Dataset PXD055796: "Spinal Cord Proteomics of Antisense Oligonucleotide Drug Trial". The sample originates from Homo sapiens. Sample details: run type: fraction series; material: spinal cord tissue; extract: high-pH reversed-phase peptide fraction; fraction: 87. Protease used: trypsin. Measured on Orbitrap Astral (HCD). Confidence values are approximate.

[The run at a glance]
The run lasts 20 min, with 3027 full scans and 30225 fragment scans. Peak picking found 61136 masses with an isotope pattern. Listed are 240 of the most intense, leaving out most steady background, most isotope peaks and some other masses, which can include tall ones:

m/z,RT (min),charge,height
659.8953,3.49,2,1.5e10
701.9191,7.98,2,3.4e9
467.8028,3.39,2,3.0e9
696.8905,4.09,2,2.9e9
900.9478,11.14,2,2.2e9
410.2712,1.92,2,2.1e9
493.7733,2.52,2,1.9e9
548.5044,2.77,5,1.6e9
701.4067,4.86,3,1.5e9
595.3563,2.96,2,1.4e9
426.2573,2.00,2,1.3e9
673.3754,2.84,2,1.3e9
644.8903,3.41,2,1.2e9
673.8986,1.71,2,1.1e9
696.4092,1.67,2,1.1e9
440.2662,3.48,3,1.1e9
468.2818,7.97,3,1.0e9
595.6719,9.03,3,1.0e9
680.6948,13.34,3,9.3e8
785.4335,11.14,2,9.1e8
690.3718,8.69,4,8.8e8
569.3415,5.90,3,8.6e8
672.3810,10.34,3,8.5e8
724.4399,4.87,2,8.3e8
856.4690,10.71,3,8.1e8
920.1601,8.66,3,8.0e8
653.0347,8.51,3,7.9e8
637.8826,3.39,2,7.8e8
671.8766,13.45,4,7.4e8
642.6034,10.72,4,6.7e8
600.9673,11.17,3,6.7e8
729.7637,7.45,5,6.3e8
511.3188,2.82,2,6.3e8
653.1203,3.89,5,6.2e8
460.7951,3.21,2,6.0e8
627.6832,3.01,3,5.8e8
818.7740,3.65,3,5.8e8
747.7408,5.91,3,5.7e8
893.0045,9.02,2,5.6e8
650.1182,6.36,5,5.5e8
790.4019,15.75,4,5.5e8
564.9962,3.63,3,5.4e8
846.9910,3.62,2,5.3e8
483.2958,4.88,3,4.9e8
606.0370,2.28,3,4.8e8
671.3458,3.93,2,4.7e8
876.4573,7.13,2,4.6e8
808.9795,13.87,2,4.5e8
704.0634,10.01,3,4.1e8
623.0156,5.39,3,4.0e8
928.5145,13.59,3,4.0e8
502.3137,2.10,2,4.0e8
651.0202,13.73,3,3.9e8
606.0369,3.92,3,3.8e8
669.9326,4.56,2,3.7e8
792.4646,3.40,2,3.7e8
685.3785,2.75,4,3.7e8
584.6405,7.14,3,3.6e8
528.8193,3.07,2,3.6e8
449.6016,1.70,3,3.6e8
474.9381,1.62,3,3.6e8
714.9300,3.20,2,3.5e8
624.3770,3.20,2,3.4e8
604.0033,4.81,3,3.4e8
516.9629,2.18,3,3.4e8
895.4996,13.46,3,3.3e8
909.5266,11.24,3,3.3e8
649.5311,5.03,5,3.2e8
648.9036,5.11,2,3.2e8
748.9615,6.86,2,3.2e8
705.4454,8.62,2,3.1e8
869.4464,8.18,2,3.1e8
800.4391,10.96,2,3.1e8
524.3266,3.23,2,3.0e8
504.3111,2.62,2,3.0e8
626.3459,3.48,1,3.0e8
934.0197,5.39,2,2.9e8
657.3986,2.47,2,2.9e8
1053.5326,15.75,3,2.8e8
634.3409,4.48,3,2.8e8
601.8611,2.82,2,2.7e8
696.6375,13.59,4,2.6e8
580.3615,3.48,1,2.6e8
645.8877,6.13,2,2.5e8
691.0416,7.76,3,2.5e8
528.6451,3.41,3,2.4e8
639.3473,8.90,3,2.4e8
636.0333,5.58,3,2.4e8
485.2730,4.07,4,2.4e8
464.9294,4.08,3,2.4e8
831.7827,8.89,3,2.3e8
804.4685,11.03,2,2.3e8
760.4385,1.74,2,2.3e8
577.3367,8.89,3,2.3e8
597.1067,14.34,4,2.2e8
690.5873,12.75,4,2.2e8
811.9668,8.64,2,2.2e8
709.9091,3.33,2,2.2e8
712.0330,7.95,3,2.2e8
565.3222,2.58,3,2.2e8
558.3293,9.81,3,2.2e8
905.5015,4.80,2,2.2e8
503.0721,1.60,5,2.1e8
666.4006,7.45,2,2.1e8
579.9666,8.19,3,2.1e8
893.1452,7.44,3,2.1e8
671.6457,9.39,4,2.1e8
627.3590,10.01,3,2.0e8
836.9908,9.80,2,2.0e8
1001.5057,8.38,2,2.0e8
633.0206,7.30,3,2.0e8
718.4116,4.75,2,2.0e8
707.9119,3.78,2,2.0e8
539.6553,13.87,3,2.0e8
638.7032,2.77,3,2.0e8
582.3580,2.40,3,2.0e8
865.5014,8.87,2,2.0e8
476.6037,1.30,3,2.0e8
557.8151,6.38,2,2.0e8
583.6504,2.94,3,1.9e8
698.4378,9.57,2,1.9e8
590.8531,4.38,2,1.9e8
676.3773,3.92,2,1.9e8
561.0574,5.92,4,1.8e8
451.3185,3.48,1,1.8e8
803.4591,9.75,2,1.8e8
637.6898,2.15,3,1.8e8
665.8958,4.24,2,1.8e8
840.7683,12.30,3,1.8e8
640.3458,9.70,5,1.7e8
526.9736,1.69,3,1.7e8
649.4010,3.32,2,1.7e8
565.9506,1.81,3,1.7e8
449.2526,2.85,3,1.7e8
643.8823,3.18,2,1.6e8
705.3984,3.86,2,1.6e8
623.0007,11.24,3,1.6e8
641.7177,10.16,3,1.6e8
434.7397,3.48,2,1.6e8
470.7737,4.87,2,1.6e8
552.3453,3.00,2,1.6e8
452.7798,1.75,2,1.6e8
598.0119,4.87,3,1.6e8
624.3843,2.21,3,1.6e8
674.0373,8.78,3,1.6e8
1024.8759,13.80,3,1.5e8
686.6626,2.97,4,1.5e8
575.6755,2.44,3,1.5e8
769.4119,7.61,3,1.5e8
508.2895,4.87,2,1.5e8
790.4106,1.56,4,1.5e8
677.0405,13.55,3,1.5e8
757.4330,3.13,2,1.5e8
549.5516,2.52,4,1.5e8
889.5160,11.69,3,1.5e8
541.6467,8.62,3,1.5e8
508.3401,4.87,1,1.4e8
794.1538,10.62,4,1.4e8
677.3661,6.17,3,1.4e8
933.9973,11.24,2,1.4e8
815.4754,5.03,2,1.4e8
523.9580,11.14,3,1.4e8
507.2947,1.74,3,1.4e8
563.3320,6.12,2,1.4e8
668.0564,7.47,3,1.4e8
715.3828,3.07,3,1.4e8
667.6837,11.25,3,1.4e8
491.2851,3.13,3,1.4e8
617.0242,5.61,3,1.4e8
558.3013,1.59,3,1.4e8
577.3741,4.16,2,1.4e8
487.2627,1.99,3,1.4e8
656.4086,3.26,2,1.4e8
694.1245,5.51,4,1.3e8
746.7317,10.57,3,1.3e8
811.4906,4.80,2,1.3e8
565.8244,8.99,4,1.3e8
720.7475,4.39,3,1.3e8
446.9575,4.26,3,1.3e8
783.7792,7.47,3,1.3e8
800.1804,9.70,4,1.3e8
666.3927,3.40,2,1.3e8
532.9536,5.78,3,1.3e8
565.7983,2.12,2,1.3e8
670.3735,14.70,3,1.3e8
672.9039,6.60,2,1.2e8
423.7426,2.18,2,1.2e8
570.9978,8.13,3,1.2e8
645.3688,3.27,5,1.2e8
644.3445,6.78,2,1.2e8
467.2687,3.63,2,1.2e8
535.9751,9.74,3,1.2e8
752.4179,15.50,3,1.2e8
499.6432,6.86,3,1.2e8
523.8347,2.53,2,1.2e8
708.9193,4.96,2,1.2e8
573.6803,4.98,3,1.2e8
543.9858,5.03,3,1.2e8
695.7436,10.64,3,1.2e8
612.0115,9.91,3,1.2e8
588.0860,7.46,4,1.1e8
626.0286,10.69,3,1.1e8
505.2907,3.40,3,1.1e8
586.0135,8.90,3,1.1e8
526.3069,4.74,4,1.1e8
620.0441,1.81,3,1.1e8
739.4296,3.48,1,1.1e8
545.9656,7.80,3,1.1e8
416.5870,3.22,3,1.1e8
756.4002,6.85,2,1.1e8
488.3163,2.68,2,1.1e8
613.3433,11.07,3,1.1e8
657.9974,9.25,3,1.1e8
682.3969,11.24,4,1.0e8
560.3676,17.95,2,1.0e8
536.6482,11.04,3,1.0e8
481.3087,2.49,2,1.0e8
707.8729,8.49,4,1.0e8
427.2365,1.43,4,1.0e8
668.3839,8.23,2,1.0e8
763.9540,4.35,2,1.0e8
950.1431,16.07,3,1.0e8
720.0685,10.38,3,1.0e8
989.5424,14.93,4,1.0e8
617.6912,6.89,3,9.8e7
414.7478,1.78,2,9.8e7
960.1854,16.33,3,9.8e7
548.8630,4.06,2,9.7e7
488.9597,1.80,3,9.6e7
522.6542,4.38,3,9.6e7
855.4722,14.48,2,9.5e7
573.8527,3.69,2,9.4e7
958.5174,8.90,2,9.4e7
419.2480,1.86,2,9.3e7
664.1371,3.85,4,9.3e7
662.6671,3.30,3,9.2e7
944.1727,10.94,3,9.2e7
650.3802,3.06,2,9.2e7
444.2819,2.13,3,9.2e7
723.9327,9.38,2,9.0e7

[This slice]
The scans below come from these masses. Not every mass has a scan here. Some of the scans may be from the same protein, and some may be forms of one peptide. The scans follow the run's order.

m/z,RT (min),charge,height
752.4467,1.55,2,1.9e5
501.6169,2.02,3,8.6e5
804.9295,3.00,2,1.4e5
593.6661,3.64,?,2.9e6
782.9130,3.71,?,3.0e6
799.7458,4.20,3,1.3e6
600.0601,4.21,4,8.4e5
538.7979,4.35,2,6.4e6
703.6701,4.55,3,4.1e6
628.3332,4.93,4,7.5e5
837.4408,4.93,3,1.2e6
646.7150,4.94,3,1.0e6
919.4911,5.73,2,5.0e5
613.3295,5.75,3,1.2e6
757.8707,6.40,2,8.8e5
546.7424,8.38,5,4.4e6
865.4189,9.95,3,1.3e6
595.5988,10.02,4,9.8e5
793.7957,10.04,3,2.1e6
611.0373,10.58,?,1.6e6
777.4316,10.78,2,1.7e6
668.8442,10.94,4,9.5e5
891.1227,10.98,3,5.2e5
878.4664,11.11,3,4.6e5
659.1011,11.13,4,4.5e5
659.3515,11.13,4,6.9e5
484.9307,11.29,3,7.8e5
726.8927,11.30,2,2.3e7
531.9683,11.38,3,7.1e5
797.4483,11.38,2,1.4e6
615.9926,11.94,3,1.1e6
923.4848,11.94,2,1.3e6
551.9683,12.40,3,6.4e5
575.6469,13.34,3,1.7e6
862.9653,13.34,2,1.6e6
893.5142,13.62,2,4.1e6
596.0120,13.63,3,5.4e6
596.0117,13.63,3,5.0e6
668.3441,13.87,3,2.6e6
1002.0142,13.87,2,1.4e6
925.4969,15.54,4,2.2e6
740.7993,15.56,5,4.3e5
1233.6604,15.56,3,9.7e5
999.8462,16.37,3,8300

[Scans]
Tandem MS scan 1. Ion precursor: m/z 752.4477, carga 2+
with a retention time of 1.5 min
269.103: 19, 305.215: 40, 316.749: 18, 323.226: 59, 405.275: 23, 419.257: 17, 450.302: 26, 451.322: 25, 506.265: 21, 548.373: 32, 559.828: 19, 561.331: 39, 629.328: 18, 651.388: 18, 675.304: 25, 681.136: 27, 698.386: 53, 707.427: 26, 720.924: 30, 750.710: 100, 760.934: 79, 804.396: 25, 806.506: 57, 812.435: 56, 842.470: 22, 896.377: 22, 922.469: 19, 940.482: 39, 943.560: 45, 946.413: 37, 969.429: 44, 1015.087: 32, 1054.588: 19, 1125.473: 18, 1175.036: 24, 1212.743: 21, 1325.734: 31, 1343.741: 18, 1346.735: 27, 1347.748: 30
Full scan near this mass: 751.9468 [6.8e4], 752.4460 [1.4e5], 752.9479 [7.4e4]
Shortlist:
  [TMTpro]-QQHNQLK[TMTpro]: 0.99
Protein: Rab GTPase-binding effector protein 1 (RABEP1, Q15276)
Fragment ions: 451.322 y1; 806.506 y4; 943.560 y5; 561.331 b2; 698.386 b3; 812.435 b4; 940.482 b5; 1054.588 y6-NH3; 922.469 b5-H2O; 405.275 a1; 305.215 cleaved tag

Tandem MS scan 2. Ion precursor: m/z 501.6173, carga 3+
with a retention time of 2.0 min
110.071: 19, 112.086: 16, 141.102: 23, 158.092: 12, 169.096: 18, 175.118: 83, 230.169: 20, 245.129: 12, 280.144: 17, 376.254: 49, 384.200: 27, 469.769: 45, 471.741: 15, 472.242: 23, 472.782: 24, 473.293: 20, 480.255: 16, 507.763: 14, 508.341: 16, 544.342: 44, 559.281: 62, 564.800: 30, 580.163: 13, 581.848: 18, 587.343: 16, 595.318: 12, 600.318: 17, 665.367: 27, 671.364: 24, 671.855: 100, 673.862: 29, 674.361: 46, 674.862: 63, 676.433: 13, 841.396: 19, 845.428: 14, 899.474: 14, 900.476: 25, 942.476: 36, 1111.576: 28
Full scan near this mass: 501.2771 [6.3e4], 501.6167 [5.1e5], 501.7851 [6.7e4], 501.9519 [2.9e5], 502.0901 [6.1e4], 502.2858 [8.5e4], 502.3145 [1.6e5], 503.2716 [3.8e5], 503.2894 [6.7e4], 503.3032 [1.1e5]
Shortlist:
  [TMTpro]-APAPFRPASER: 0.90
Protein: 182 kDa tankyrase-1-binding protein (TNKS1BP1, Q9C0C2)
Fragment ions: 175.118 y1; 559.281 y5; 280.144 y5(2+); 480.255 y8(2+); 376.254 b1; 544.342 b3; 472.782 b6(2+); 158.092 y1-NH3; 845.428 y7-NH3; 942.476 y8-NH3; 471.741 y8-NH3(2+); 112.086 imm R-NH3

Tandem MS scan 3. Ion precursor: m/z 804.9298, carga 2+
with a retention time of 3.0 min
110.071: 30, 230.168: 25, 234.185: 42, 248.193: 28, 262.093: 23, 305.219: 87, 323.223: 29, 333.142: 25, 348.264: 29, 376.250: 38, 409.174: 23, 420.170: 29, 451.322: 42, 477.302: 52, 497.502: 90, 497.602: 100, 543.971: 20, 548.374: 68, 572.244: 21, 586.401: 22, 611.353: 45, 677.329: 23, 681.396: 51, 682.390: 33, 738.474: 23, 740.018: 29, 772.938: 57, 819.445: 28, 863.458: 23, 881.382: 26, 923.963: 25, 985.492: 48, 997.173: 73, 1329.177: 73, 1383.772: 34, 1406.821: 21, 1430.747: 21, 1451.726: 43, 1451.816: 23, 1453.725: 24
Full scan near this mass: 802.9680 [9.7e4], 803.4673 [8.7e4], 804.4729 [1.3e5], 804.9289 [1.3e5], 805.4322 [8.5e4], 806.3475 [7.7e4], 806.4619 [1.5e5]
Shortlist:
  [TMTpro]-ATFTC[Carbamidomethyl]SGEK[TMTpro]: 0.65
  other: 0.35
Protein: 4-trimethylaminobutyraldehyde dehydrogenase (ALDH9A1, P49189), if the peptide is right
Fragment ions: 451.322 y1; 985.492 y6; 376.250 b1; 477.302 b2

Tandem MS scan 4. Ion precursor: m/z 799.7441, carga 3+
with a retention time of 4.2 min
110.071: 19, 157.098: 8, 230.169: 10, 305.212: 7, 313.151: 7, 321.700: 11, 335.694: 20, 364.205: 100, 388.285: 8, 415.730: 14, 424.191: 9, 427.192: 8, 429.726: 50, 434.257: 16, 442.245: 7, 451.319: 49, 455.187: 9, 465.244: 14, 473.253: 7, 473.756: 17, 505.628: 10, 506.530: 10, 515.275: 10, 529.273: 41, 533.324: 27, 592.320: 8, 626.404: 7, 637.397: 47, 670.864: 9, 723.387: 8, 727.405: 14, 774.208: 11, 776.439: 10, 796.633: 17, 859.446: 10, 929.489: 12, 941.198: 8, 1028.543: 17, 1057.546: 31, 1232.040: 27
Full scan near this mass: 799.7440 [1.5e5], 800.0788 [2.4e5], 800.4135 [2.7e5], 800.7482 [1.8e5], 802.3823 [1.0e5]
Shortlist:
  [TMTpro]-EVHGMAQPSQNNYWK[TMTpro]: 0.99
Protein: Stromal cell-derived factor 2 (SDF2, Q99470)
Fragment ions: 451.319 y1; 637.397 y2; 1028.543 y5; 434.257 b1; 533.324 b2; 335.694 b3(2+); 727.405 b4; 364.205 b4(2+); 429.726 b5(2+); 929.489 b6; 465.244 b6(2+); 1057.546 b7; 529.273 b7(2+); 313.151 int QPS; 427.192 int PSQN; 110.071 imm H; 305.212 cleaved tag

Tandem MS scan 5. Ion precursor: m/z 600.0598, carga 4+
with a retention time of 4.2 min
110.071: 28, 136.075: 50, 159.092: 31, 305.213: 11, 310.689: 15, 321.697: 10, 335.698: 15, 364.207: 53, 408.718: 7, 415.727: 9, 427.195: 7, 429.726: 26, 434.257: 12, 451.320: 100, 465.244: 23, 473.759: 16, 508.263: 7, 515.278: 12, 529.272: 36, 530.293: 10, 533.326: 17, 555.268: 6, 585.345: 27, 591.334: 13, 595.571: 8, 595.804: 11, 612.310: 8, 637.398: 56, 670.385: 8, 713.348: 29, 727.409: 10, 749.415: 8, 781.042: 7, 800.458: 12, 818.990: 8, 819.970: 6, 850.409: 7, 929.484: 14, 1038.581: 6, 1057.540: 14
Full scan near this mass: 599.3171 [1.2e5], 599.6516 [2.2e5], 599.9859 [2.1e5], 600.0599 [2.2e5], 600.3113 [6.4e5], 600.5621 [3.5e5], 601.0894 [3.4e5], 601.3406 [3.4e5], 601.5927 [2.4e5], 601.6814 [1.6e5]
Same neutral mass as scan 4, in a different charge state and at about the same time. The peaks in common include that scan's b4(2+), b5(2+), b6, b6(2+), b7, b7(2+), y1 and y2.
Shortlist:
  [TMTpro]-EVHGMAQPSQNNYWK[TMTpro]: 0.99
Protein: Stromal cell-derived factor 2 (SDF2, Q99470)
Fragment ions: 451.320 y1; 637.398 y2; 800.458 y3; 434.257 b1; 533.326 b2; 670.385 b3; 335.698 b3(2+); 727.409 b4; 364.207 b4(2+); 429.726 b5(2+); 929.484 b6; 465.244 b6(2+); 1057.540 b7; 529.272 b7(2+); 310.689 y2-NH3(2+); 612.310 b9-H2O(2+); 595.804 prec-NH3(4+); 427.195 int PSQN; 110.071 imm H; 136.075 imm Y; 159.092 imm W; 305.213 cleaved tag

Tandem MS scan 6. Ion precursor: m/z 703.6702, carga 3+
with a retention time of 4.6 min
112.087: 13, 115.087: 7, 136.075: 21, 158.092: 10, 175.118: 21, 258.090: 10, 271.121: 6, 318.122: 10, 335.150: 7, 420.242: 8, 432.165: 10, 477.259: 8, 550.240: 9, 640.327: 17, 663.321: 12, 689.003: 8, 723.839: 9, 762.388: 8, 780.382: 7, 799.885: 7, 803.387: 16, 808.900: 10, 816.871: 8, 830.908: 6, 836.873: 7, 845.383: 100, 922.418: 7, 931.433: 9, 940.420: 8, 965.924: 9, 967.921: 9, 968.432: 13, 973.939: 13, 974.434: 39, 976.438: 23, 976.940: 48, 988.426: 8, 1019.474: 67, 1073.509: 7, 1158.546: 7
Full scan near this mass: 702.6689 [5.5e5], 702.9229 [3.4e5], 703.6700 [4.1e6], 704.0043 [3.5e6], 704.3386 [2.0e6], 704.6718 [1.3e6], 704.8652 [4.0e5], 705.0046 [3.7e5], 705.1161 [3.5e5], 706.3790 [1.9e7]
Shortlist:
  [TMTpro]-DGYYMRPC[Carbamidomethyl]VLTNC[Carbamidomethyl]R: 0.99
Protein: 4-trimethylaminobutyraldehyde dehydrogenase (ALDH9A1, P49189)
Fragment ions: 175.118 y1; 335.150 y2; 550.240 y4; 663.321 y5; 762.388 y6; 922.418 y7; 1019.474 y8; 816.871 y12(2+); 845.383 y13(2+); 420.242 b1; 477.259 b2; 640.327 b3; 803.387 b4; 723.839 b9(2+); 780.382 b10(2+); 830.908 b11(2+); 158.092 y1-NH3; 318.122 y2-NH3; 432.165 y3-NH3; 1158.546 y9-NH3; 836.873 y13-NH3(2+); 1073.509 b6-NH3; 258.090 int PC[Carbamidomethyl]; 112.087 imm R-NH3; 136.075 imm Y

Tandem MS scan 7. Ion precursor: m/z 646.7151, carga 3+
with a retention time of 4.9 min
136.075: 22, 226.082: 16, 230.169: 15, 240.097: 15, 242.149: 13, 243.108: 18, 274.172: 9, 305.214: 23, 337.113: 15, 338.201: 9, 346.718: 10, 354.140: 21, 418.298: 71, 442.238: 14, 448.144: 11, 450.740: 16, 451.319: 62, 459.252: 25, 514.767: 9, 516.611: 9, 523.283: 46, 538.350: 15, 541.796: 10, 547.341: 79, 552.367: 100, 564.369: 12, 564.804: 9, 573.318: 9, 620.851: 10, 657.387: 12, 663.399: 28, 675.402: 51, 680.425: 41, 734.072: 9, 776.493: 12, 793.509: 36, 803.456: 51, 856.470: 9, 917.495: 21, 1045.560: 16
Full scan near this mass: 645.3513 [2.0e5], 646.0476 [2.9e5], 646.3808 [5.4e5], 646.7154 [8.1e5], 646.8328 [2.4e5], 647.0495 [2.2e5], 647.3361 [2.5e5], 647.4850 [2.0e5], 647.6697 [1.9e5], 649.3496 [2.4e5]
Shortlist:
  [TMTpro]-LEQQNQVLETK[TMTpro]: 0.90
Protein: Keratin, type II cytoskeletal 73 (KRT73, Q86Y46) (or a close relative), a common contaminant
Fragment ions: 451.319 y1; 552.367 y2; 418.298 b1; 547.341 b2; 675.402 b3; 803.456 b4; 917.495 b5; 1045.560 b6; 663.399 y3-H2O; 657.387 b3-H2O; 243.108 int QN; 305.214 cleaved tag

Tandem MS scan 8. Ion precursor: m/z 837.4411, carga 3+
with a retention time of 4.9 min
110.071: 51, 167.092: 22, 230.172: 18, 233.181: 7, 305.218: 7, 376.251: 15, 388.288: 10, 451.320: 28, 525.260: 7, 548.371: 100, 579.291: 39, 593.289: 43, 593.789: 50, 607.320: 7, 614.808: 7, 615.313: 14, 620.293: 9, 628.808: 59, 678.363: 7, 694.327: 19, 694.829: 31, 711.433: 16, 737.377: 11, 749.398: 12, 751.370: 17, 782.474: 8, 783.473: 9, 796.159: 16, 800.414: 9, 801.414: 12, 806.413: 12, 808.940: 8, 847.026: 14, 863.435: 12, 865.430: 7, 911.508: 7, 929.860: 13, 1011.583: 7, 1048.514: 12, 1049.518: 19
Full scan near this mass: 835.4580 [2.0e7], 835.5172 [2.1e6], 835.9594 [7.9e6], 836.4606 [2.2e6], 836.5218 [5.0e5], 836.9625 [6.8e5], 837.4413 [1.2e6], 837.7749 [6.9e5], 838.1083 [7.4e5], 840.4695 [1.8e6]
Shortlist:
  [TMTpro]-AAC[Carbamidomethyl]AAGGQGHAMIVEAYPK[TMTpro]: 0.99
Protein: Trifunctional enzyme subunit beta, mitochondrial (HADHB, P55084)
Fragment ions: 451.320 y1; 548.371 y2; 711.433 y3; 782.474 y4; 911.508 y5; 376.251 b1; 607.320 b3; 678.363 b4; 749.398 b5; 806.413 b6; 863.435 b7; 1048.514 b9; 593.289 b10(2+); 628.808 b11(2+); 694.327 b12(2+); 620.293 b11-NH3(2+); 110.071 imm H; 593.789 b10(2+)+i; 694.829 b12(2+)+i

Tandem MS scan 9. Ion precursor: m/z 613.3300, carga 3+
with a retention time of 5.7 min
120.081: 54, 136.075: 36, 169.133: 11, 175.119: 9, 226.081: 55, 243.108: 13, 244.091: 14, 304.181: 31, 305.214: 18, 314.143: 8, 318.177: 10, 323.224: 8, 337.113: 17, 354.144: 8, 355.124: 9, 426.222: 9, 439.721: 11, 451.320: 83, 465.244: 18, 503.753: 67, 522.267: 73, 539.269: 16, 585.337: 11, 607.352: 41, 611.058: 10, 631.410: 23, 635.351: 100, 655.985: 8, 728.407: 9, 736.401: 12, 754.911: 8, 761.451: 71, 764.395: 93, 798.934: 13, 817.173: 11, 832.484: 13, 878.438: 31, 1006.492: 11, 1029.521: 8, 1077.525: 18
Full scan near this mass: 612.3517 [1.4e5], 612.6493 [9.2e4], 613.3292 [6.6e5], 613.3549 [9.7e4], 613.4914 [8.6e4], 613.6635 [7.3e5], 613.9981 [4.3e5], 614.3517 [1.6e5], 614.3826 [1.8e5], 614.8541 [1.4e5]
Shortlist:
  [TMTpro]-C[Carbamidomethyl]GIENQAFYK[TMTpro]: 0.99
Protein: FERM domain-containing protein 5 (FRMD5, Q7Z6J6)
Fragment ions: 451.320 y1; 761.451 y3; 832.484 y4; 465.244 b1; 522.267 b2; 635.351 b3; 764.395 b4; 878.438 b5; 1006.492 b6; 1077.525 b7; 607.352 a3; 736.401 a4; 226.081 int EN-H2O; 243.108 int NQ; 244.091 int EN; 120.081 imm F; 136.075 imm Y; 305.214 cleaved tag

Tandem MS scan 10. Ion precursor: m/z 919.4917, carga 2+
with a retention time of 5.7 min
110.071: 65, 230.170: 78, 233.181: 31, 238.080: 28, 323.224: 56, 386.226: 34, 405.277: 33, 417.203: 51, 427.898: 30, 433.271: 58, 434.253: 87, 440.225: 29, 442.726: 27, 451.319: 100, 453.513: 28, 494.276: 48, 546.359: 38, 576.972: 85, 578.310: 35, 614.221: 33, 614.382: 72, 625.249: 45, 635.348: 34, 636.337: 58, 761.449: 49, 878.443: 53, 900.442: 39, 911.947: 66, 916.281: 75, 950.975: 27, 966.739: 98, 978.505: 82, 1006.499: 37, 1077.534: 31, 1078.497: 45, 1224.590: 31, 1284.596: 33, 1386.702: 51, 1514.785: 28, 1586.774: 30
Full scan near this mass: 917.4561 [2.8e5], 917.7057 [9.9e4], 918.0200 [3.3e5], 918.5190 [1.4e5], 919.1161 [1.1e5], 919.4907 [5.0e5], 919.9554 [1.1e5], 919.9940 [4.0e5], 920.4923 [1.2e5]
Same neutral mass as scan 9, in a different charge state and at about the same time. Shared peaks include scan 9's b3, b5, b6, b7, y1 and y3.
Shortlist:
  [TMTpro]-C[Carbamidomethyl]GIENQAFYK[TMTpro]: 0.99
Protein: FERM domain-containing protein 5 (FRMD5, Q7Z6J6)
Fragment ions: 451.319 y1; 614.382 y2; 761.449 y3; 635.348 b3; 878.443 b5; 1006.499 b6; 1077.534 b7; 1224.590 b8; 494.276 a2

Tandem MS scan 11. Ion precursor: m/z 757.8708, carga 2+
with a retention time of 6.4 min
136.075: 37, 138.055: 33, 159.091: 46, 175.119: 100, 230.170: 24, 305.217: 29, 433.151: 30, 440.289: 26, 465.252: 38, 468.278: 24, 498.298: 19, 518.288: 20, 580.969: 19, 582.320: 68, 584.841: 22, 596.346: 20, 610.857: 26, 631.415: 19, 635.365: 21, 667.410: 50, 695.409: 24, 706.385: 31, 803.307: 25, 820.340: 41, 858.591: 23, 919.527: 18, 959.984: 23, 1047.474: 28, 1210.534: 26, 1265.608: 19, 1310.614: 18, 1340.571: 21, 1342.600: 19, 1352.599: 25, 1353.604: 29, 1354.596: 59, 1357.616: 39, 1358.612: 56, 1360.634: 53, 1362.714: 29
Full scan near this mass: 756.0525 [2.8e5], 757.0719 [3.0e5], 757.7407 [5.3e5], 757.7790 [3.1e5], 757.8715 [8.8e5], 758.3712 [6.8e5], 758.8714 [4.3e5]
Shortlist:
  [TMTpro]-YNLPSWC[Carbamidomethyl]DR: 0.95
Protein: Phosphatidylinositol 3,4,5-trisphosphate 5-phosphatase 1 (INPP5D, Q92835)
Fragment ions: 175.119 y1; 820.340 y6; 1047.474 y8; 468.278 b1; 582.320 b2; 695.409 b3; 433.151 y3-NH3; 803.307 y6-NH3; 667.410 a3; 136.075 imm Y; 159.091 imm W

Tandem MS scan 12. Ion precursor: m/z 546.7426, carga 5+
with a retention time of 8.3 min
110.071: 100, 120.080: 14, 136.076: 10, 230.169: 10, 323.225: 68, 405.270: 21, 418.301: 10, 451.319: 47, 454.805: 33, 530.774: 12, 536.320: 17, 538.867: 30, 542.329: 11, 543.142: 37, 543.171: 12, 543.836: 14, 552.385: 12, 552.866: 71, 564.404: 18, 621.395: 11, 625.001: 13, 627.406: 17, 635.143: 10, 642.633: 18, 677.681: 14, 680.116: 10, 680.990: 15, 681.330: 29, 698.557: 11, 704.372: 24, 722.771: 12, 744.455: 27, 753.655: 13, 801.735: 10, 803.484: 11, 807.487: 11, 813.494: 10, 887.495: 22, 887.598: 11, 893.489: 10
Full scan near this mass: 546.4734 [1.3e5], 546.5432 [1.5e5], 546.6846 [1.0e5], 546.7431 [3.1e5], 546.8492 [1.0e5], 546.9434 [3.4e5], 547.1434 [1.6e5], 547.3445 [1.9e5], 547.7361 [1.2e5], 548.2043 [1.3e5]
Shortlist: unidentified

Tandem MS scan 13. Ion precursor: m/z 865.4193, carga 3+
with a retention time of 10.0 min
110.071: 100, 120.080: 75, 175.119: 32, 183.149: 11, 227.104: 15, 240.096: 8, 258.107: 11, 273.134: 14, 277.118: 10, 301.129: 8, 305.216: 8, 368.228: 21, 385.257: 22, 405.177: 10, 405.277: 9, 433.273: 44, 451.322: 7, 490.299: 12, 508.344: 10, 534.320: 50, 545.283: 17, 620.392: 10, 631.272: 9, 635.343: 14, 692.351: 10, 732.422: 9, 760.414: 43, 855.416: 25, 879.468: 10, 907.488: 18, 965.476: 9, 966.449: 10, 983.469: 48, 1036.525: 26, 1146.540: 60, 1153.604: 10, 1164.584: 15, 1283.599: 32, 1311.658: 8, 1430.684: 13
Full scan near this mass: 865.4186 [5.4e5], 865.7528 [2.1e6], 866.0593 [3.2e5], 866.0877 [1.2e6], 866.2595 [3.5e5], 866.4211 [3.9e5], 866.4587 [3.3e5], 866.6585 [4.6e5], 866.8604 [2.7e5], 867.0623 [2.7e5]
Shortlist:
  [TMTpro]-QTPEFEQFHYQYFC[Carbamidomethyl]PLR: 0.99
Protein: FERM domain-containing protein 5 (FRMD5, Q7Z6J6)
Fragment ions: 175.119 y1; 385.257 y3; 545.283 y4; 692.351 y5; 855.416 y6; 983.469 y7; 1146.540 y8; 1283.599 y9; 1430.684 y10; 433.273 b1; 534.320 b2; 760.414 b4; 907.488 b5; 1036.525 b6; 1164.584 b7; 1311.658 b8; 368.228 y3-NH3; 966.449 y7-NH3; 405.277 a1; 732.422 a4; 227.104 int PE; 240.096 int EQ-H2O; 258.107 int EQ; 273.134 int HY-CO; 277.118 int EF; 301.129 int HY; 405.177 int FEQ; 631.272 int PEFEQ; 110.071 imm H; 120.080 imm F; 305.216 cleaved tag

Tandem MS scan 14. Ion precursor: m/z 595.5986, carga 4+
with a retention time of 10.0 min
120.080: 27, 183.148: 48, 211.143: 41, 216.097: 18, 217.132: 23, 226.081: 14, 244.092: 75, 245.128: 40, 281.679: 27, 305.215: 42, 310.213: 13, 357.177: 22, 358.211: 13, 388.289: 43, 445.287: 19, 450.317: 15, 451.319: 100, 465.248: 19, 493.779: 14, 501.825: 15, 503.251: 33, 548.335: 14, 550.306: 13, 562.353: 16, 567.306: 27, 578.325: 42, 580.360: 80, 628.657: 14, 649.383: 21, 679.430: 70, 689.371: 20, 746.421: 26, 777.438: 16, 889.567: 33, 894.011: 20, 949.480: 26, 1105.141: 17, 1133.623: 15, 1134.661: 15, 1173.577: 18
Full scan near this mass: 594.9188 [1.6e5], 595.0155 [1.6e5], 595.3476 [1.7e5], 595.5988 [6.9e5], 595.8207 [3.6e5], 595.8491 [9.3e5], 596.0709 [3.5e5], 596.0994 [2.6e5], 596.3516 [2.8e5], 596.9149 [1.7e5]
Shortlist:
  NELQTDK[TMTpro]PFIPLVEK[TMTpro]: 0.99
Protein: Damage-control phosphatase ARMT1 (ARMT1, Q9H993)
Fragment ions: 451.319 y1; 580.360 y2; 679.430 y3; 889.567 y5; 445.287 y5(2+); 501.825 y6(2+); 244.092 b2; 357.177 b3; 1133.623 b7; 567.306 b7(2+); 689.371 b9(2+); 562.353 y2-H2O; 281.679 y2-H2O(2+); 226.081 b2-H2O; 216.097 a2; 183.148 int IP-CO; 211.143 int IP; 217.132 int PF-CO; 245.128 int PF; 310.213 int PLV; 358.211 int PFI; 548.335 int DK[TMTpro]; 649.383 int TDK[TMTpro]; 777.438 int QTDK[TMTpro]; 120.080 imm F; 305.215 cleaved tag

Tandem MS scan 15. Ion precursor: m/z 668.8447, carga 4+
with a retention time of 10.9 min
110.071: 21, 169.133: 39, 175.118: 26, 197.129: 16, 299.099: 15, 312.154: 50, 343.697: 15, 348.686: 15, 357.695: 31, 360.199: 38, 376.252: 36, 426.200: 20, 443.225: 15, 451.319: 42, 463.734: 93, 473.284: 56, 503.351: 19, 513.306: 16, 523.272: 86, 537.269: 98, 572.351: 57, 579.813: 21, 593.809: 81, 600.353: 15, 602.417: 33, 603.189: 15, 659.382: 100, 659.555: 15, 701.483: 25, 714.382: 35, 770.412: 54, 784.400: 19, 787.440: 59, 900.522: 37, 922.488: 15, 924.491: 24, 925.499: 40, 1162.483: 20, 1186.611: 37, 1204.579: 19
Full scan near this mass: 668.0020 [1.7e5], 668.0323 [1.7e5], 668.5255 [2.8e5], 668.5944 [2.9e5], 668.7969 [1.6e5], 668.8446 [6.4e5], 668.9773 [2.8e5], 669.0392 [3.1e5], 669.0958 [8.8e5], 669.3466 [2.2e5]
Shortlist:
  [TMTpro]-AHSNPDFLPVDNC[Carbamidomethyl]LQSVLGQR isolated at M+1: 0.99
Protein: Striatin-interacting protein 1 (STRIP1, Q5VSL9)
Fragment ions: 175.118 y1; 360.199 y3; 473.284 y4; 572.351 y5; 659.382 y6; 787.440 y7; 900.522 y8; 376.252 b1; 513.306 b2; 714.382 b4; 357.695 b4(2+); 463.734 b6(2+); 537.269 b7(2+); 1186.611 b8; 593.809 b8(2+); 770.412 y7-NH3; 348.686 b4-H2O(2+); 169.133 int PV-CO; 197.129 int PV; 312.154 int PVD; 426.200 int PVDN; 110.071 imm H

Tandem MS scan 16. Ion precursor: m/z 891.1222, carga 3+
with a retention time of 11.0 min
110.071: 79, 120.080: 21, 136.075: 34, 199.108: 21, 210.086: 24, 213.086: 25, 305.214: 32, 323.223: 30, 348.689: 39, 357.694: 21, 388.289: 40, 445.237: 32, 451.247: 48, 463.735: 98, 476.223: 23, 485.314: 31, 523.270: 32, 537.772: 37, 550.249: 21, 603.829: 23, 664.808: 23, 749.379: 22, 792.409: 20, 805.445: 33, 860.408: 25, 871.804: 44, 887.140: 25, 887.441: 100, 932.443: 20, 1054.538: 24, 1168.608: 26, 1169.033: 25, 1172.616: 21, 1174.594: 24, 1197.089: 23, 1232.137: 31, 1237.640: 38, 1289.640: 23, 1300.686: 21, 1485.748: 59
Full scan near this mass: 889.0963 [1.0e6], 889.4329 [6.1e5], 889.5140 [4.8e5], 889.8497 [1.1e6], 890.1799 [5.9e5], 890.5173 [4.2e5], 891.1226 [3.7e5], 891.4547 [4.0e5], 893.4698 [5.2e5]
Shortlist:
  [TMTpro]-AHSNPDFLPVDNC[Carbamidomethyl]LQSVLGQR: 0.90
Protein: Striatin-interacting protein 1 (STRIP1, Q5VSL9)
Fragment ions: 1174.594 y10; 1289.640 y11; 1485.748 y13; 357.694 b4(2+); 463.735 b6(2+); 749.379 b11(2+); 348.689 b4-H2O(2+); 1168.608 b8-H2O; 485.314 a2; 110.071 imm H; 120.080 imm F; 305.214 cleaved tag

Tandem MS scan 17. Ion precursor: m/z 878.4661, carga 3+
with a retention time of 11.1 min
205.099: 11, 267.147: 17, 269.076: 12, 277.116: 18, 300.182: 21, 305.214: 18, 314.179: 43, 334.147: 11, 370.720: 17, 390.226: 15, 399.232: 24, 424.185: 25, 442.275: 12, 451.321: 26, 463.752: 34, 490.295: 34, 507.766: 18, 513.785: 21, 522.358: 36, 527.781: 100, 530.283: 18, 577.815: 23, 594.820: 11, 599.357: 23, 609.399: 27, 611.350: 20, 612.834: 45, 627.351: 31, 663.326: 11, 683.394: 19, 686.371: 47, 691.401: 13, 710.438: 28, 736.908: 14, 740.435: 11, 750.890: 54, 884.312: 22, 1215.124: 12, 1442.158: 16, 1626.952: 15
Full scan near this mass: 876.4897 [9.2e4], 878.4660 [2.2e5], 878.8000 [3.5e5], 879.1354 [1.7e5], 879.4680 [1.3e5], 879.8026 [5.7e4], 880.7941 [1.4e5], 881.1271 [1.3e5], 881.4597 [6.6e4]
Shortlist:
  [TMTpro]-GQHLGEQLGFEFFETSAK[TMTpro]: 0.99
Protein: Ras-related protein Rab-3C (RAB3C, Q96E17)
Fragment ions: 451.321 y1; 522.358 y2; 710.438 y4; 490.295 b2; 627.351 b3; 314.179 b3(2+); 740.435 b4; 370.720 b4(2+); 399.232 b5(2+); 463.752 b6(2+); 527.781 b7(2+); 612.834 b9(2+); 686.371 b10(2+); 750.890 b11(2+); 390.226 b5-H2O(2+); 599.357 a3; 277.116 int FE; 424.185 int FEF; 305.214 cleaved tag

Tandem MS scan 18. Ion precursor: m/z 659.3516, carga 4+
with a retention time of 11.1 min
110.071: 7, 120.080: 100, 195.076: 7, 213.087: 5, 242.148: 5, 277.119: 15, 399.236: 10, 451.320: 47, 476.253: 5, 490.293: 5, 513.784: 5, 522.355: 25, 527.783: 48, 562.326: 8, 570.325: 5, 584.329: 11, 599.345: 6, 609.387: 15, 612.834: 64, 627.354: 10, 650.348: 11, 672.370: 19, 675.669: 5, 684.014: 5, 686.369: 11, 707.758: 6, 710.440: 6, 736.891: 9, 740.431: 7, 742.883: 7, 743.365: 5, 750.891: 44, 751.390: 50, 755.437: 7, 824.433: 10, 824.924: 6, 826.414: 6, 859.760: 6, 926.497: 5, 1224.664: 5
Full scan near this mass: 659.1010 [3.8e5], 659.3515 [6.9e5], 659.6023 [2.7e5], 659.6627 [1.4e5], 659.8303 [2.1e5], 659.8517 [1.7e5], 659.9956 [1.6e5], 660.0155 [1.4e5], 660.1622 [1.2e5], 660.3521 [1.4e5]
Shortlist:
  [TMTpro]-GQHLGEQLGFEFFETSAK[TMTpro] isolated at M+1: 0.99
Protein: Ras-related protein Rab-3C (RAB3C, Q96E17)
Fragment ions: 451.320 y1; 522.355 y2; 609.387 y3; 710.440 y4; 490.293 b2; 627.354 b3; 740.431 b4; 399.236 b5(2+); 926.497 b6; 527.783 b7(2+); 584.329 b8(2+); 1224.664 b9; 612.834 b9(2+); 686.369 b10(2+); 750.891 b11(2+); 824.433 b12(2+); 242.148 int QL; 277.119 int FE; 110.071 imm H; 120.080 imm F; 751.390 b11(2+)+i

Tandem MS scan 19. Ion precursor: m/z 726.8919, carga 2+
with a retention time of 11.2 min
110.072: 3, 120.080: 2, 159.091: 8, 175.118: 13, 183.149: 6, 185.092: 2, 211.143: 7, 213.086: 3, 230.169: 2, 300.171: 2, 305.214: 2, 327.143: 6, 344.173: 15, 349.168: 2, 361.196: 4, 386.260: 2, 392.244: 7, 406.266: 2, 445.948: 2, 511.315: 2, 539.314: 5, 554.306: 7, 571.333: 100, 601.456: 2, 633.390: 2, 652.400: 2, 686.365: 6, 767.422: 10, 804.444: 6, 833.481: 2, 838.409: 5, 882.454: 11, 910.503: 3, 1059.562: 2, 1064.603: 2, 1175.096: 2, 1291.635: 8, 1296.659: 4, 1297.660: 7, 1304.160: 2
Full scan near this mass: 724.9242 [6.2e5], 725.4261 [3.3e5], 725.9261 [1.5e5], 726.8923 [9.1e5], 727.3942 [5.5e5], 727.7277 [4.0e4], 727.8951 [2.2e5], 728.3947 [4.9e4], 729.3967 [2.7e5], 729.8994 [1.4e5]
Shortlist:
  [TMTpro]-SFLDDPIWR: 0.99
Protein: Cytoplasmic FMR1-interacting protein 1 (CYFIP1, Q7L576)
Fragment ions: 175.118 y1; 361.196 y2; 571.333 y4; 686.365 y5; 392.244 b1; 539.314 b2; 652.400 b3; 767.422 b4; 882.454 b5; 344.173 y2-NH3; 554.306 y4-NH3; 511.315 a2; 183.149 int PI-CO; 185.092 int DP-CO; 211.143 int PI; 213.086 int DP; 300.171 int IW; 120.080 imm F; 159.091 imm W; 305.214 cleaved tag

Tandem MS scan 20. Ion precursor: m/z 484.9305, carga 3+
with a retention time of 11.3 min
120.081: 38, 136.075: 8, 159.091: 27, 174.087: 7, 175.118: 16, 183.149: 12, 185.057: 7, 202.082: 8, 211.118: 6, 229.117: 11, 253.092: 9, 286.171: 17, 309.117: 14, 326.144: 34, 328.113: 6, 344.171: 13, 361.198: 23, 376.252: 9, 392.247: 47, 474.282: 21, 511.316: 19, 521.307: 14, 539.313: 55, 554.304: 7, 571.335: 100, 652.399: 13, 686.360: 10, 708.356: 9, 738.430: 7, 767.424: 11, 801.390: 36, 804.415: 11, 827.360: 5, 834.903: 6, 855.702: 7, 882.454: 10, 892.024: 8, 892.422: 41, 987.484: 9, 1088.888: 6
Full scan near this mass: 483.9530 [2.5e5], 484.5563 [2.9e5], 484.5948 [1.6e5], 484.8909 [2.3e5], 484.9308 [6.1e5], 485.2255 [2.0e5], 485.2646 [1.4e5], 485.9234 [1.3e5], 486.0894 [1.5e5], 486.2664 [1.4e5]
Same neutral mass as scan 19, in a different charge state and at about the same time. The peaks in common include that scan's b2, b3, b4, b5, y1, y2, y4 and y5.
Shortlist:
  [TMTpro]-SFLDDPIWR: 0.99
Protein: Cytoplasmic FMR1-interacting protein 1 (CYFIP1, Q7L576)
Fragment ions: 175.118 y1; 361.198 y2; 474.282 y3; 571.335 y4; 286.171 y4(2+); 686.360 y5; 801.390 y6; 392.247 b1; 539.313 b2; 652.399 b3; 767.424 b4; 882.454 b5; 344.171 y2-NH3; 554.304 y4-NH3; 521.307 b2-H2O; 511.316 a2; 229.117 int LD; 328.113 int DDP; 120.081 imm F; 159.091 imm W

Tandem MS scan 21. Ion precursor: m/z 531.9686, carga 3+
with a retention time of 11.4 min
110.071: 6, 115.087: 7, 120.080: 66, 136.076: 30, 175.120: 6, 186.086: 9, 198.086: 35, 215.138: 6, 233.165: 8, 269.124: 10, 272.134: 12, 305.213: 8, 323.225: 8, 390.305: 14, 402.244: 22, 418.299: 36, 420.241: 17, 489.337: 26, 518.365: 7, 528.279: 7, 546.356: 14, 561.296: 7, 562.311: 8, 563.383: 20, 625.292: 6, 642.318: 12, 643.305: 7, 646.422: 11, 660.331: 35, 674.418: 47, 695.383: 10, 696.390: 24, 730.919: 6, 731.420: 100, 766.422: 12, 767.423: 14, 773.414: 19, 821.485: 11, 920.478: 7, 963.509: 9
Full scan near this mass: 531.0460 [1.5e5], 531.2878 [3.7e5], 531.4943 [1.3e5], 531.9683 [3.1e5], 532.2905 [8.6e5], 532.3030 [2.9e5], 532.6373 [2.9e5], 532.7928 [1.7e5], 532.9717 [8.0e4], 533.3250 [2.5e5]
Shortlist:
  [TMTpro]-LAGQFLEELRN: 0.99
Protein: Myelin-oligodendrocyte glycoprotein (MOG, Q16653)
Fragment ions: 402.244 y3; 660.331 y5; 773.414 y6; 920.478 y7; 418.299 b1; 489.337 b2; 546.356 b3; 674.418 b4; 821.485 b5; 731.420 b10(2+); 272.134 y2-NH3; 642.318 y5-H2O; 643.305 y5-NH3; 390.305 a1; 518.365 a3; 646.422 a4; 186.086 int GQ; 528.279 int EELR; 120.080 imm F; 305.213 cleaved tag

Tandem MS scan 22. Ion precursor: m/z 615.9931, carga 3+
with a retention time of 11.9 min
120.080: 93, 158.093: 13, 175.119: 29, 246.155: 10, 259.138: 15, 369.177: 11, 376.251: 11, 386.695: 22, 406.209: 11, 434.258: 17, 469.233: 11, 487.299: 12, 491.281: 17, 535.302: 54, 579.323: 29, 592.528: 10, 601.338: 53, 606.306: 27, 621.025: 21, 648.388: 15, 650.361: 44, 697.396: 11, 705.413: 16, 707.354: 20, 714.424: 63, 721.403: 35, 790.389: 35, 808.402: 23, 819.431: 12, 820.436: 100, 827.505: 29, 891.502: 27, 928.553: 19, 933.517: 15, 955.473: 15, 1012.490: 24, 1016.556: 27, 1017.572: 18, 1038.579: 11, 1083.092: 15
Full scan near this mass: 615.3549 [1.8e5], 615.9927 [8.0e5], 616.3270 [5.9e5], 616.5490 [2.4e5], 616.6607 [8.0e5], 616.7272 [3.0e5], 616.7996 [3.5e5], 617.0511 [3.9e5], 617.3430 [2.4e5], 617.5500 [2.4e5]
Shortlist:
  [TMTpro]-AN[Deamidated]DTTFGLAAGVFTR: 0.99
Protein: 4-trimethylaminobutyraldehyde dehydrogenase (ALDH9A1, P49189)
Fragment ions: 175.119 y1; 579.323 y5; 650.361 y6; 721.403 y7; 891.502 y9; 1038.579 y10; 376.251 b1; 491.281 b2; 606.306 b3; 707.354 b4; 808.402 b5; 955.473 b6; 1012.490 b7; 158.093 y1-NH3; 259.138 y2-NH3; 406.209 y3-NH3; 790.389 b5-H2O; 120.080 imm F

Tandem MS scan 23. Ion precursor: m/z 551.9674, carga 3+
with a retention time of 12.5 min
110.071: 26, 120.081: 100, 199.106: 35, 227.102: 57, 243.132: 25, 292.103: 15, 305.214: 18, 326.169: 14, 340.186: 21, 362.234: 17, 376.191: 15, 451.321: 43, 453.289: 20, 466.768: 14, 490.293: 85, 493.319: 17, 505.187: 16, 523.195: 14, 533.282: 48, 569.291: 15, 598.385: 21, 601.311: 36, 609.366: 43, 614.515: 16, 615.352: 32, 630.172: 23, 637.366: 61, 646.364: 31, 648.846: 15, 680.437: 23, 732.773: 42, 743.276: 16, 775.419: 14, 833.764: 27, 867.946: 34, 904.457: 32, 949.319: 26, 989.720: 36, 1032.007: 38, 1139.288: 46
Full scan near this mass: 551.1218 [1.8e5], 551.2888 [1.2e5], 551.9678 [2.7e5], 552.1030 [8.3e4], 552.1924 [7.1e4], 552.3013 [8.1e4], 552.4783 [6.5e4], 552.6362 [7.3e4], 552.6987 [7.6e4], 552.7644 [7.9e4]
Shortlist:
  [TMTpro]-GQFLEELRNPF: 0.99
Protein: Myelin-oligodendrocyte glycoprotein (MOG, Q16653)
Fragment ions: 533.282 y4; 646.364 y5; 775.419 y6; 904.457 y7; 362.234 b1; 490.293 b2; 637.366 b3; 609.366 a3; 120.081 imm F; 305.214 cleaved tag

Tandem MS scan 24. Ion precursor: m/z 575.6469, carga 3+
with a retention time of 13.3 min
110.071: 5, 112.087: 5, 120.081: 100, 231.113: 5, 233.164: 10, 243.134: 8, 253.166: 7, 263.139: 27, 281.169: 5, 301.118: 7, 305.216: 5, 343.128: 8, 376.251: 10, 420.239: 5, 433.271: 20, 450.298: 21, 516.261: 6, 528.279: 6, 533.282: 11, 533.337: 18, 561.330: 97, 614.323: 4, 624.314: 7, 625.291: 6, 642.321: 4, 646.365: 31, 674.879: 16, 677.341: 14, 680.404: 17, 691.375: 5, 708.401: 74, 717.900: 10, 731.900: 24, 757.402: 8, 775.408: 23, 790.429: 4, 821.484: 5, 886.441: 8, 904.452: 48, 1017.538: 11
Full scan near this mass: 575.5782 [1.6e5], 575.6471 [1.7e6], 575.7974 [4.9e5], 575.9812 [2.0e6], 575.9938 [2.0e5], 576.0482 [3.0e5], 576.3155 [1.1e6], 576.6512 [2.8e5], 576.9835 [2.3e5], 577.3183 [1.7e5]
Compared with scan 23, the neutral mass is about 71.04 Da heavier. Recurring here: that scan's y4, y5, y6 and y7. Shifted by that mass: that scan's b1 to 433.271 (b2 here), b2 to 561.330 (b3 here), b3 to 708.401 (b4 here).
Shortlist:
  [TMTpro]-AGQFLEELRNPF: 0.99
Protein: Myelin-oligodendrocyte glycoprotein (MOG, Q16653)
Fragment ions: 263.139 y2; 533.282 y4; 646.365 y5; 775.408 y6; 904.452 y7; 1017.538 y8; 376.251 b1; 433.271 b2; 561.330 b3; 708.401 b4; 821.484 b5; 674.879 b9(2+); 731.900 b10(2+); 516.261 y4-NH3; 757.402 y6-H2O; 886.441 y7-H2O; 691.375 b4-NH3; 533.337 a3; 680.404 a4; 243.134 int LE; 528.279 int EELR; 112.087 imm R-NH3; 120.081 imm F; 305.216 cleaved tag

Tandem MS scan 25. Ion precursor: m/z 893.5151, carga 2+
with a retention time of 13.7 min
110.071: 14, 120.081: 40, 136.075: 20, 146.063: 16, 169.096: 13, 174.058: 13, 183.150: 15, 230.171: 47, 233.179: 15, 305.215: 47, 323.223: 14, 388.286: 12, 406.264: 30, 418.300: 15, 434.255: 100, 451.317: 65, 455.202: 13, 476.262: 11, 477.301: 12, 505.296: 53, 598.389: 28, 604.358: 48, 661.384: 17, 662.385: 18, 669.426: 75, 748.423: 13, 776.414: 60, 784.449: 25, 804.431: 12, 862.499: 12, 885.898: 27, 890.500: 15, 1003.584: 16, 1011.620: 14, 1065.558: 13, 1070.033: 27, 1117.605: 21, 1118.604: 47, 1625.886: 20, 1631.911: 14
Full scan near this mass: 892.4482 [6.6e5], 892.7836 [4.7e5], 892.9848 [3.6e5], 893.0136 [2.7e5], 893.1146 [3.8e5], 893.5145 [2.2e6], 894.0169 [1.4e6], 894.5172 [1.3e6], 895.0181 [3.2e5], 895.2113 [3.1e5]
Shortlist:
  [TMTpro]-EAVGDLLDAFK[TMTpro]: 0.99
Protein: Eukaryotic translation initiation factor 4 gamma 1 (EIF4G1, Q04637)
Fragment ions: 451.317 y1; 598.389 y2; 669.426 y3; 784.449 y4; 434.255 b1; 505.296 b2; 604.358 b3; 661.384 b4; 776.414 b5; 1117.605 b8; 406.264 a1; 477.301 a2; 120.081 imm F; 305.215 cleaved tag

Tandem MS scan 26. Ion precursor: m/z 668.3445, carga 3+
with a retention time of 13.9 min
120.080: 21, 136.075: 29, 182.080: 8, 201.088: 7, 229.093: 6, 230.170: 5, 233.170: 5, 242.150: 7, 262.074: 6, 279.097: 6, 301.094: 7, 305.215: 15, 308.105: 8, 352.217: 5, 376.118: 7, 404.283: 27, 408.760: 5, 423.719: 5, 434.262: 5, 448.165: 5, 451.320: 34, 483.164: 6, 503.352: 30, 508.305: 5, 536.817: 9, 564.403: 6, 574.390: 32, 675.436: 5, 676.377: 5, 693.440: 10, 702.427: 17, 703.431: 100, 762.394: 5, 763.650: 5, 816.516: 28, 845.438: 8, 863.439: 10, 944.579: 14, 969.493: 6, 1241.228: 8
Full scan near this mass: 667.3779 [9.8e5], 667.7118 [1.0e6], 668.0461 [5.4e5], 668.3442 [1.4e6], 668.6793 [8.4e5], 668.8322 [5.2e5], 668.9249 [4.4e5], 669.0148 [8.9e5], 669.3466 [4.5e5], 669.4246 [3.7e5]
Shortlist:
  [TMTpro]-VVAELQAGTC[Carbamidomethyl]FINNY: 0.99
Protein: 4-trimethylaminobutyraldehyde dehydrogenase (ALDH9A1, P49189)
Fragment ions: 182.080 y1; 404.283 b1; 503.352 b2; 574.390 b3; 703.431 b4; 816.516 b5; 944.579 b6; 279.097 y2-NH3; 675.436 a4; 201.088 int AE; 229.093 int NN; 242.150 int LQ; 308.105 int C[Carbamidomethyl]F; 120.080 imm F; 136.075 imm Y; 305.215 cleaved tag

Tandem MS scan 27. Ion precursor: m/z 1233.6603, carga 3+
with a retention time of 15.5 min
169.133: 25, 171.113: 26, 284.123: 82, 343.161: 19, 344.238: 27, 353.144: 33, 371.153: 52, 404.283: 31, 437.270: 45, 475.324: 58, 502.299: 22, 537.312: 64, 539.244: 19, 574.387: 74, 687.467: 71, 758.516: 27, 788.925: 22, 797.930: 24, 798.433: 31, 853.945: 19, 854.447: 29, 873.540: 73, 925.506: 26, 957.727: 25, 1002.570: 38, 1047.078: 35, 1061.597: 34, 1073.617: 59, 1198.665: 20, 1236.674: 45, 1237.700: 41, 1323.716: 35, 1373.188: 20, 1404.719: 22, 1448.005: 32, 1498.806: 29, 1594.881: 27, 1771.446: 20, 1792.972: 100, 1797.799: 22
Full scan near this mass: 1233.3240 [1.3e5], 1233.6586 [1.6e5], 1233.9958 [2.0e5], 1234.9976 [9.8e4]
Shortlist:
  [TMTpro]-VAVIADEAYSPADSVLPTPVAEHSLELMLLSR isolated at M+1: 0.90
Protein: FERM domain-containing protein 5 (FRMD5, Q7Z6J6)
Fragment ions: 1061.597 y9; 1198.665 y10; 1594.881 y14; 797.930 y14(2+); 1792.972 y16; 404.283 b1; 475.324 b2; 574.387 b3; 687.467 b4; 758.516 b5; 873.540 b6; 1002.570 b7; 1073.617 b8; 1236.674 b9; 1323.716 b10; 788.925 y14-H2O(2+); 1404.719 y26-NH3(2+); 171.113 int AV; 284.123 int PAD; 371.153 int SPAD; 798.433 y14(2+)+i

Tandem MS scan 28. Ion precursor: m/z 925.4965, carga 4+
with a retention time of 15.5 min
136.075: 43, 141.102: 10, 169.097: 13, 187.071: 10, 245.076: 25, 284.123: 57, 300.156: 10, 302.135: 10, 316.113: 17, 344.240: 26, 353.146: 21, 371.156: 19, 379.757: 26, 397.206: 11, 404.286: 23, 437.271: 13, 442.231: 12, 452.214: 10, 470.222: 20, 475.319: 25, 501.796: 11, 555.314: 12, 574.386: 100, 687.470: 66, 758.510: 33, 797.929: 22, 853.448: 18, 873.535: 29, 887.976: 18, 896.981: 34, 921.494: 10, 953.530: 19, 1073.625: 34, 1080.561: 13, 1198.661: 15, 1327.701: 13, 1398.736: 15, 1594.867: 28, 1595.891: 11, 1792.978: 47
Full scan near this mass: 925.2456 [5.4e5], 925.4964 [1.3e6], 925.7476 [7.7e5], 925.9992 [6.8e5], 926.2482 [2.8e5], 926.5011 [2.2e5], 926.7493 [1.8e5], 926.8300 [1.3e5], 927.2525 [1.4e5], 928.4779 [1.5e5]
Shortlist:
  [TMTpro]-VAVIADEAYSPADSVLPTPVAEHSLELMLLSR isolated at M+1: 0.90
Protein: FERM domain-containing protein 5 (FRMD5, Q7Z6J6)
Fragment ions: 1198.661 y10; 1327.701 y11; 1398.736 y12; 1594.867 y14; 797.929 y14(2+); 1792.978 y16; 896.981 y16(2+); 953.530 y17(2+); 404.286 b1; 475.319 b2; 574.386 b3; 687.470 b4; 758.510 b5; 873.535 b6; 1073.625 b8; 887.976 y16-H2O(2+); 141.102 int PA-CO; 169.097 int PA; 187.071 int AD; 245.076 int DE; 284.123 int PAD; 300.156 int IAD; 302.135 int DSV; 316.113 int ADE; 371.156 int SPAD; 397.206 int PVAE; 470.222 int PADSV; 136.075 imm Y

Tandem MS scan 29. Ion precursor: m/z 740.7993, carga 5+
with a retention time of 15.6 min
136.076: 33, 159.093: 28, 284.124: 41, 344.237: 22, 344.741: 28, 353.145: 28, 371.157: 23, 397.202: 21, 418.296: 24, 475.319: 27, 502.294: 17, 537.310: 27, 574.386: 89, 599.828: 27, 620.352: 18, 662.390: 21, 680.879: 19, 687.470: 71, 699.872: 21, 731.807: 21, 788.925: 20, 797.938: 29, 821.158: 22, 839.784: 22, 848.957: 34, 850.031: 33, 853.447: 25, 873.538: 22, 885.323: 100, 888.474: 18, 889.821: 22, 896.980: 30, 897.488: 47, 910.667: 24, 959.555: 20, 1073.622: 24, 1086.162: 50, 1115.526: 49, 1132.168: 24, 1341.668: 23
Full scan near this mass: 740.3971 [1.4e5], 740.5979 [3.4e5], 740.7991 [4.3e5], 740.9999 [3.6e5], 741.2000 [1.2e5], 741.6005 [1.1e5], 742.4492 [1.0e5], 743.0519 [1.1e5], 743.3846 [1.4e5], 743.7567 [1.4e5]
Shortlist:
  [TMTpro]-VAVIADEAYSPADSVLPTPVAEHSLELMLLSR isolated at M+2: 0.90
Protein: FERM domain-containing protein 5 (FRMD5, Q7Z6J6)
Fragment ions: 599.828 y10(2+); 699.872 y12(2+); 797.938 y14(2+); 896.980 y16(2+); 475.319 b2; 574.386 b3; 687.470 b4; 873.538 b6; 1073.622 b8; 788.925 y14-H2O(2+); 888.474 y16-NH3(2+); 284.124 int PAD; 371.157 int SPAD; 136.076 imm Y; 897.488 y16(2+)+i

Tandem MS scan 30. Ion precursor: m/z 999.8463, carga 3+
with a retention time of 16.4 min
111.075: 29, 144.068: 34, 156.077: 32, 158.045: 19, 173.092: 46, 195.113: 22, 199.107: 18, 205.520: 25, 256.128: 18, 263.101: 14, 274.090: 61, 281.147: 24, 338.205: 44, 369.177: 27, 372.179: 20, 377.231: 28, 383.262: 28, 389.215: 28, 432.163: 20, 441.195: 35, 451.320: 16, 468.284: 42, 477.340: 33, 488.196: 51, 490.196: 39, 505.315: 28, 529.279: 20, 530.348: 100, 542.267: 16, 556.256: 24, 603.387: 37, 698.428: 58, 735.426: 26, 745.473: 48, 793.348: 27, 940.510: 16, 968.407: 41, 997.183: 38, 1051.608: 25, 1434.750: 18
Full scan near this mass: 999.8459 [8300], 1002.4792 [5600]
Shortlist: no confident match

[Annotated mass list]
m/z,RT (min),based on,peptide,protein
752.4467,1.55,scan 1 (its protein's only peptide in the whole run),[TMTpro]-QQHNQLK[TMTpro],RABEP1 (rests on one peptide)
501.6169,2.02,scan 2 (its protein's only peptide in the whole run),[TMTpro]-APAPFRPASER,TNKS1BP1 (rests on one peptide)
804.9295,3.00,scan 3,[TMTpro]-ATFTC[Carbamidomethyl]SGEK[TMTpro] (uncertain),"ALDH9A1, if the peptide is right"
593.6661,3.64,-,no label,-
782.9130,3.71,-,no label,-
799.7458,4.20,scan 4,[TMTpro]-EVHGMAQPSQNNYWK[TMTpro],SDF2
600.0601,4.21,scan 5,[TMTpro]-EVHGMAQPSQNNYWK[TMTpro],SDF2
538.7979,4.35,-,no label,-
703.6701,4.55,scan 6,[TMTpro]-DGYYMRPC[Carbamidomethyl]VLTNC[Carbamidomethyl]R,ALDH9A1
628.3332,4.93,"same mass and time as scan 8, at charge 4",[TMTpro]-AAC[Carbamidomethyl]AAGGQGHAMIVEAYPK[TMTpro],HADHB
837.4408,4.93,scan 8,[TMTpro]-AAC[Carbamidomethyl]AAGGQGHAMIVEAYPK[TMTpro],HADHB
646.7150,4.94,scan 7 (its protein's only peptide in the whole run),[TMTpro]-LEQQNQVLETK[TMTpro],"KRT73 (or a close relative), a contaminant (rests on one peptide)"
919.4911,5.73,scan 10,[TMTpro]-C[Carbamidomethyl]GIENQAFYK[TMTpro],FRMD5
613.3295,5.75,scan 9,[TMTpro]-C[Carbamidomethyl]GIENQAFYK[TMTpro],FRMD5
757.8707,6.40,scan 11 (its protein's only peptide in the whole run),[TMTpro]-YNLPSWC[Carbamidomethyl]DR,INPP5D (rests on one peptide)
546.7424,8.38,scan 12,no label,-
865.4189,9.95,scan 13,[TMTpro]-QTPEFEQFHYQYFC[Carbamidomethyl]PLR,FRMD5
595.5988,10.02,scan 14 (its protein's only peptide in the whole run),NELQTDK[TMTpro]PFIPLVEK[TMTpro],ARMT1 (rests on one peptide)
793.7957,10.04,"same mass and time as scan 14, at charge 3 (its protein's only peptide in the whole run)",NELQTDK[TMTpro]PFIPLVEK[TMTpro],ARMT1 (rests on one peptide)
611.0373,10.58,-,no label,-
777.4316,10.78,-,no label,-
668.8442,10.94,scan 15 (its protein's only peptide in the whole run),[TMTpro]-AHSNPDFLPVDNC[Carbamidomethyl]LQSVLGQR isolated at M+1,STRIP1 (rests on one peptide)
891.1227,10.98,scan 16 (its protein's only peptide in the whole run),[TMTpro]-AHSNPDFLPVDNC[Carbamidomethyl]LQSVLGQR,STRIP1 (rests on one peptide)
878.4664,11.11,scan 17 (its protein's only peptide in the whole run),[TMTpro]-GQHLGEQLGFEFFETSAK[TMTpro],RAB3C (rests on one peptide)
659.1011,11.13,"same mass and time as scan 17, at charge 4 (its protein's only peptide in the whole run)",[TMTpro]-GQHLGEQLGFEFFETSAK[TMTpro],RAB3C (rests on one peptide)
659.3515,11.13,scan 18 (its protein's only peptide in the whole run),[TMTpro]-GQHLGEQLGFEFFETSAK[TMTpro] isolated at M+1,RAB3C (rests on one peptide)
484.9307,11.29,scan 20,[TMTpro]-SFLDDPIWR,CYFIP1
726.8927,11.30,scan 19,[TMTpro]-SFLDDPIWR,CYFIP1
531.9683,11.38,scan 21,[TMTpro]-LAGQFLEELRN,MOG
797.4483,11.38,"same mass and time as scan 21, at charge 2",[TMTpro]-LAGQFLEELRN,MOG
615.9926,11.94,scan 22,[TMTpro]-AN[Deamidated]DTTFGLAAGVFTR,ALDH9A1
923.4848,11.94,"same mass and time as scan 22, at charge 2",[TMTpro]-AN[Deamidated]DTTFGLAAGVFTR,ALDH9A1
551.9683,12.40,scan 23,[TMTpro]-GQFLEELRNPF,MOG
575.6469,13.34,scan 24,[TMTpro]-AGQFLEELRNPF,MOG
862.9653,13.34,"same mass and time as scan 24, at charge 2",[TMTpro]-AGQFLEELRNPF,MOG
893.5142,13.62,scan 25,[TMTpro]-EAVGDLLDAFK[TMTpro],EIF4G1
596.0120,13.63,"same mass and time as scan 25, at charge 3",[TMTpro]-EAVGDLLDAFK[TMTpro],EIF4G1
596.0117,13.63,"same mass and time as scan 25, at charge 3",[TMTpro]-EAVGDLLDAFK[TMTpro],EIF4G1
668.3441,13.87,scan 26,[TMTpro]-VVAELQAGTC[Carbamidomethyl]FINNY,ALDH9A1
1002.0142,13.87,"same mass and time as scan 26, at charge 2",[TMTpro]-VVAELQAGTC[Carbamidomethyl]FINNY,ALDH9A1
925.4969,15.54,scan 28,[TMTpro]-VAVIADEAYSPADSVLPTPVAEHSLELMLLSR isolated at M+1,FRMD5
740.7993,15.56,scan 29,[TMTpro]-VAVIADEAYSPADSVLPTPVAEHSLELMLLSR isolated at M+2,FRMD5
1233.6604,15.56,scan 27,[TMTpro]-VAVIADEAYSPADSVLPTPVAEHSLELMLLSR isolated at M+1,FRMD5
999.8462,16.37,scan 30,no label,-

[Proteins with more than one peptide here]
- Scans 6, 22 and 26: 3 peptides of 4-trimethylaminobutyraldehyde dehydrogenase (ALDH9A1, P49189). These scans cover residues 369-382, 412-426 and 434-448 of its 494 residues. Scan 3 may belong here too.
- Scans 9, 10, 13, 27, 28 and 29: 3 peptides of FERM domain-containing protein 5 (FRMD5, Q7Z6J6). These scans cover residues 286-295, 416-447 and 537-553 of its 570 residues.
- Scans 21, 23 and 24: 3 peptides of Myelin-oligodendrocyte glycoprotein (MOG, Q16653). These scans cover residues 235-247 of its 247 residues.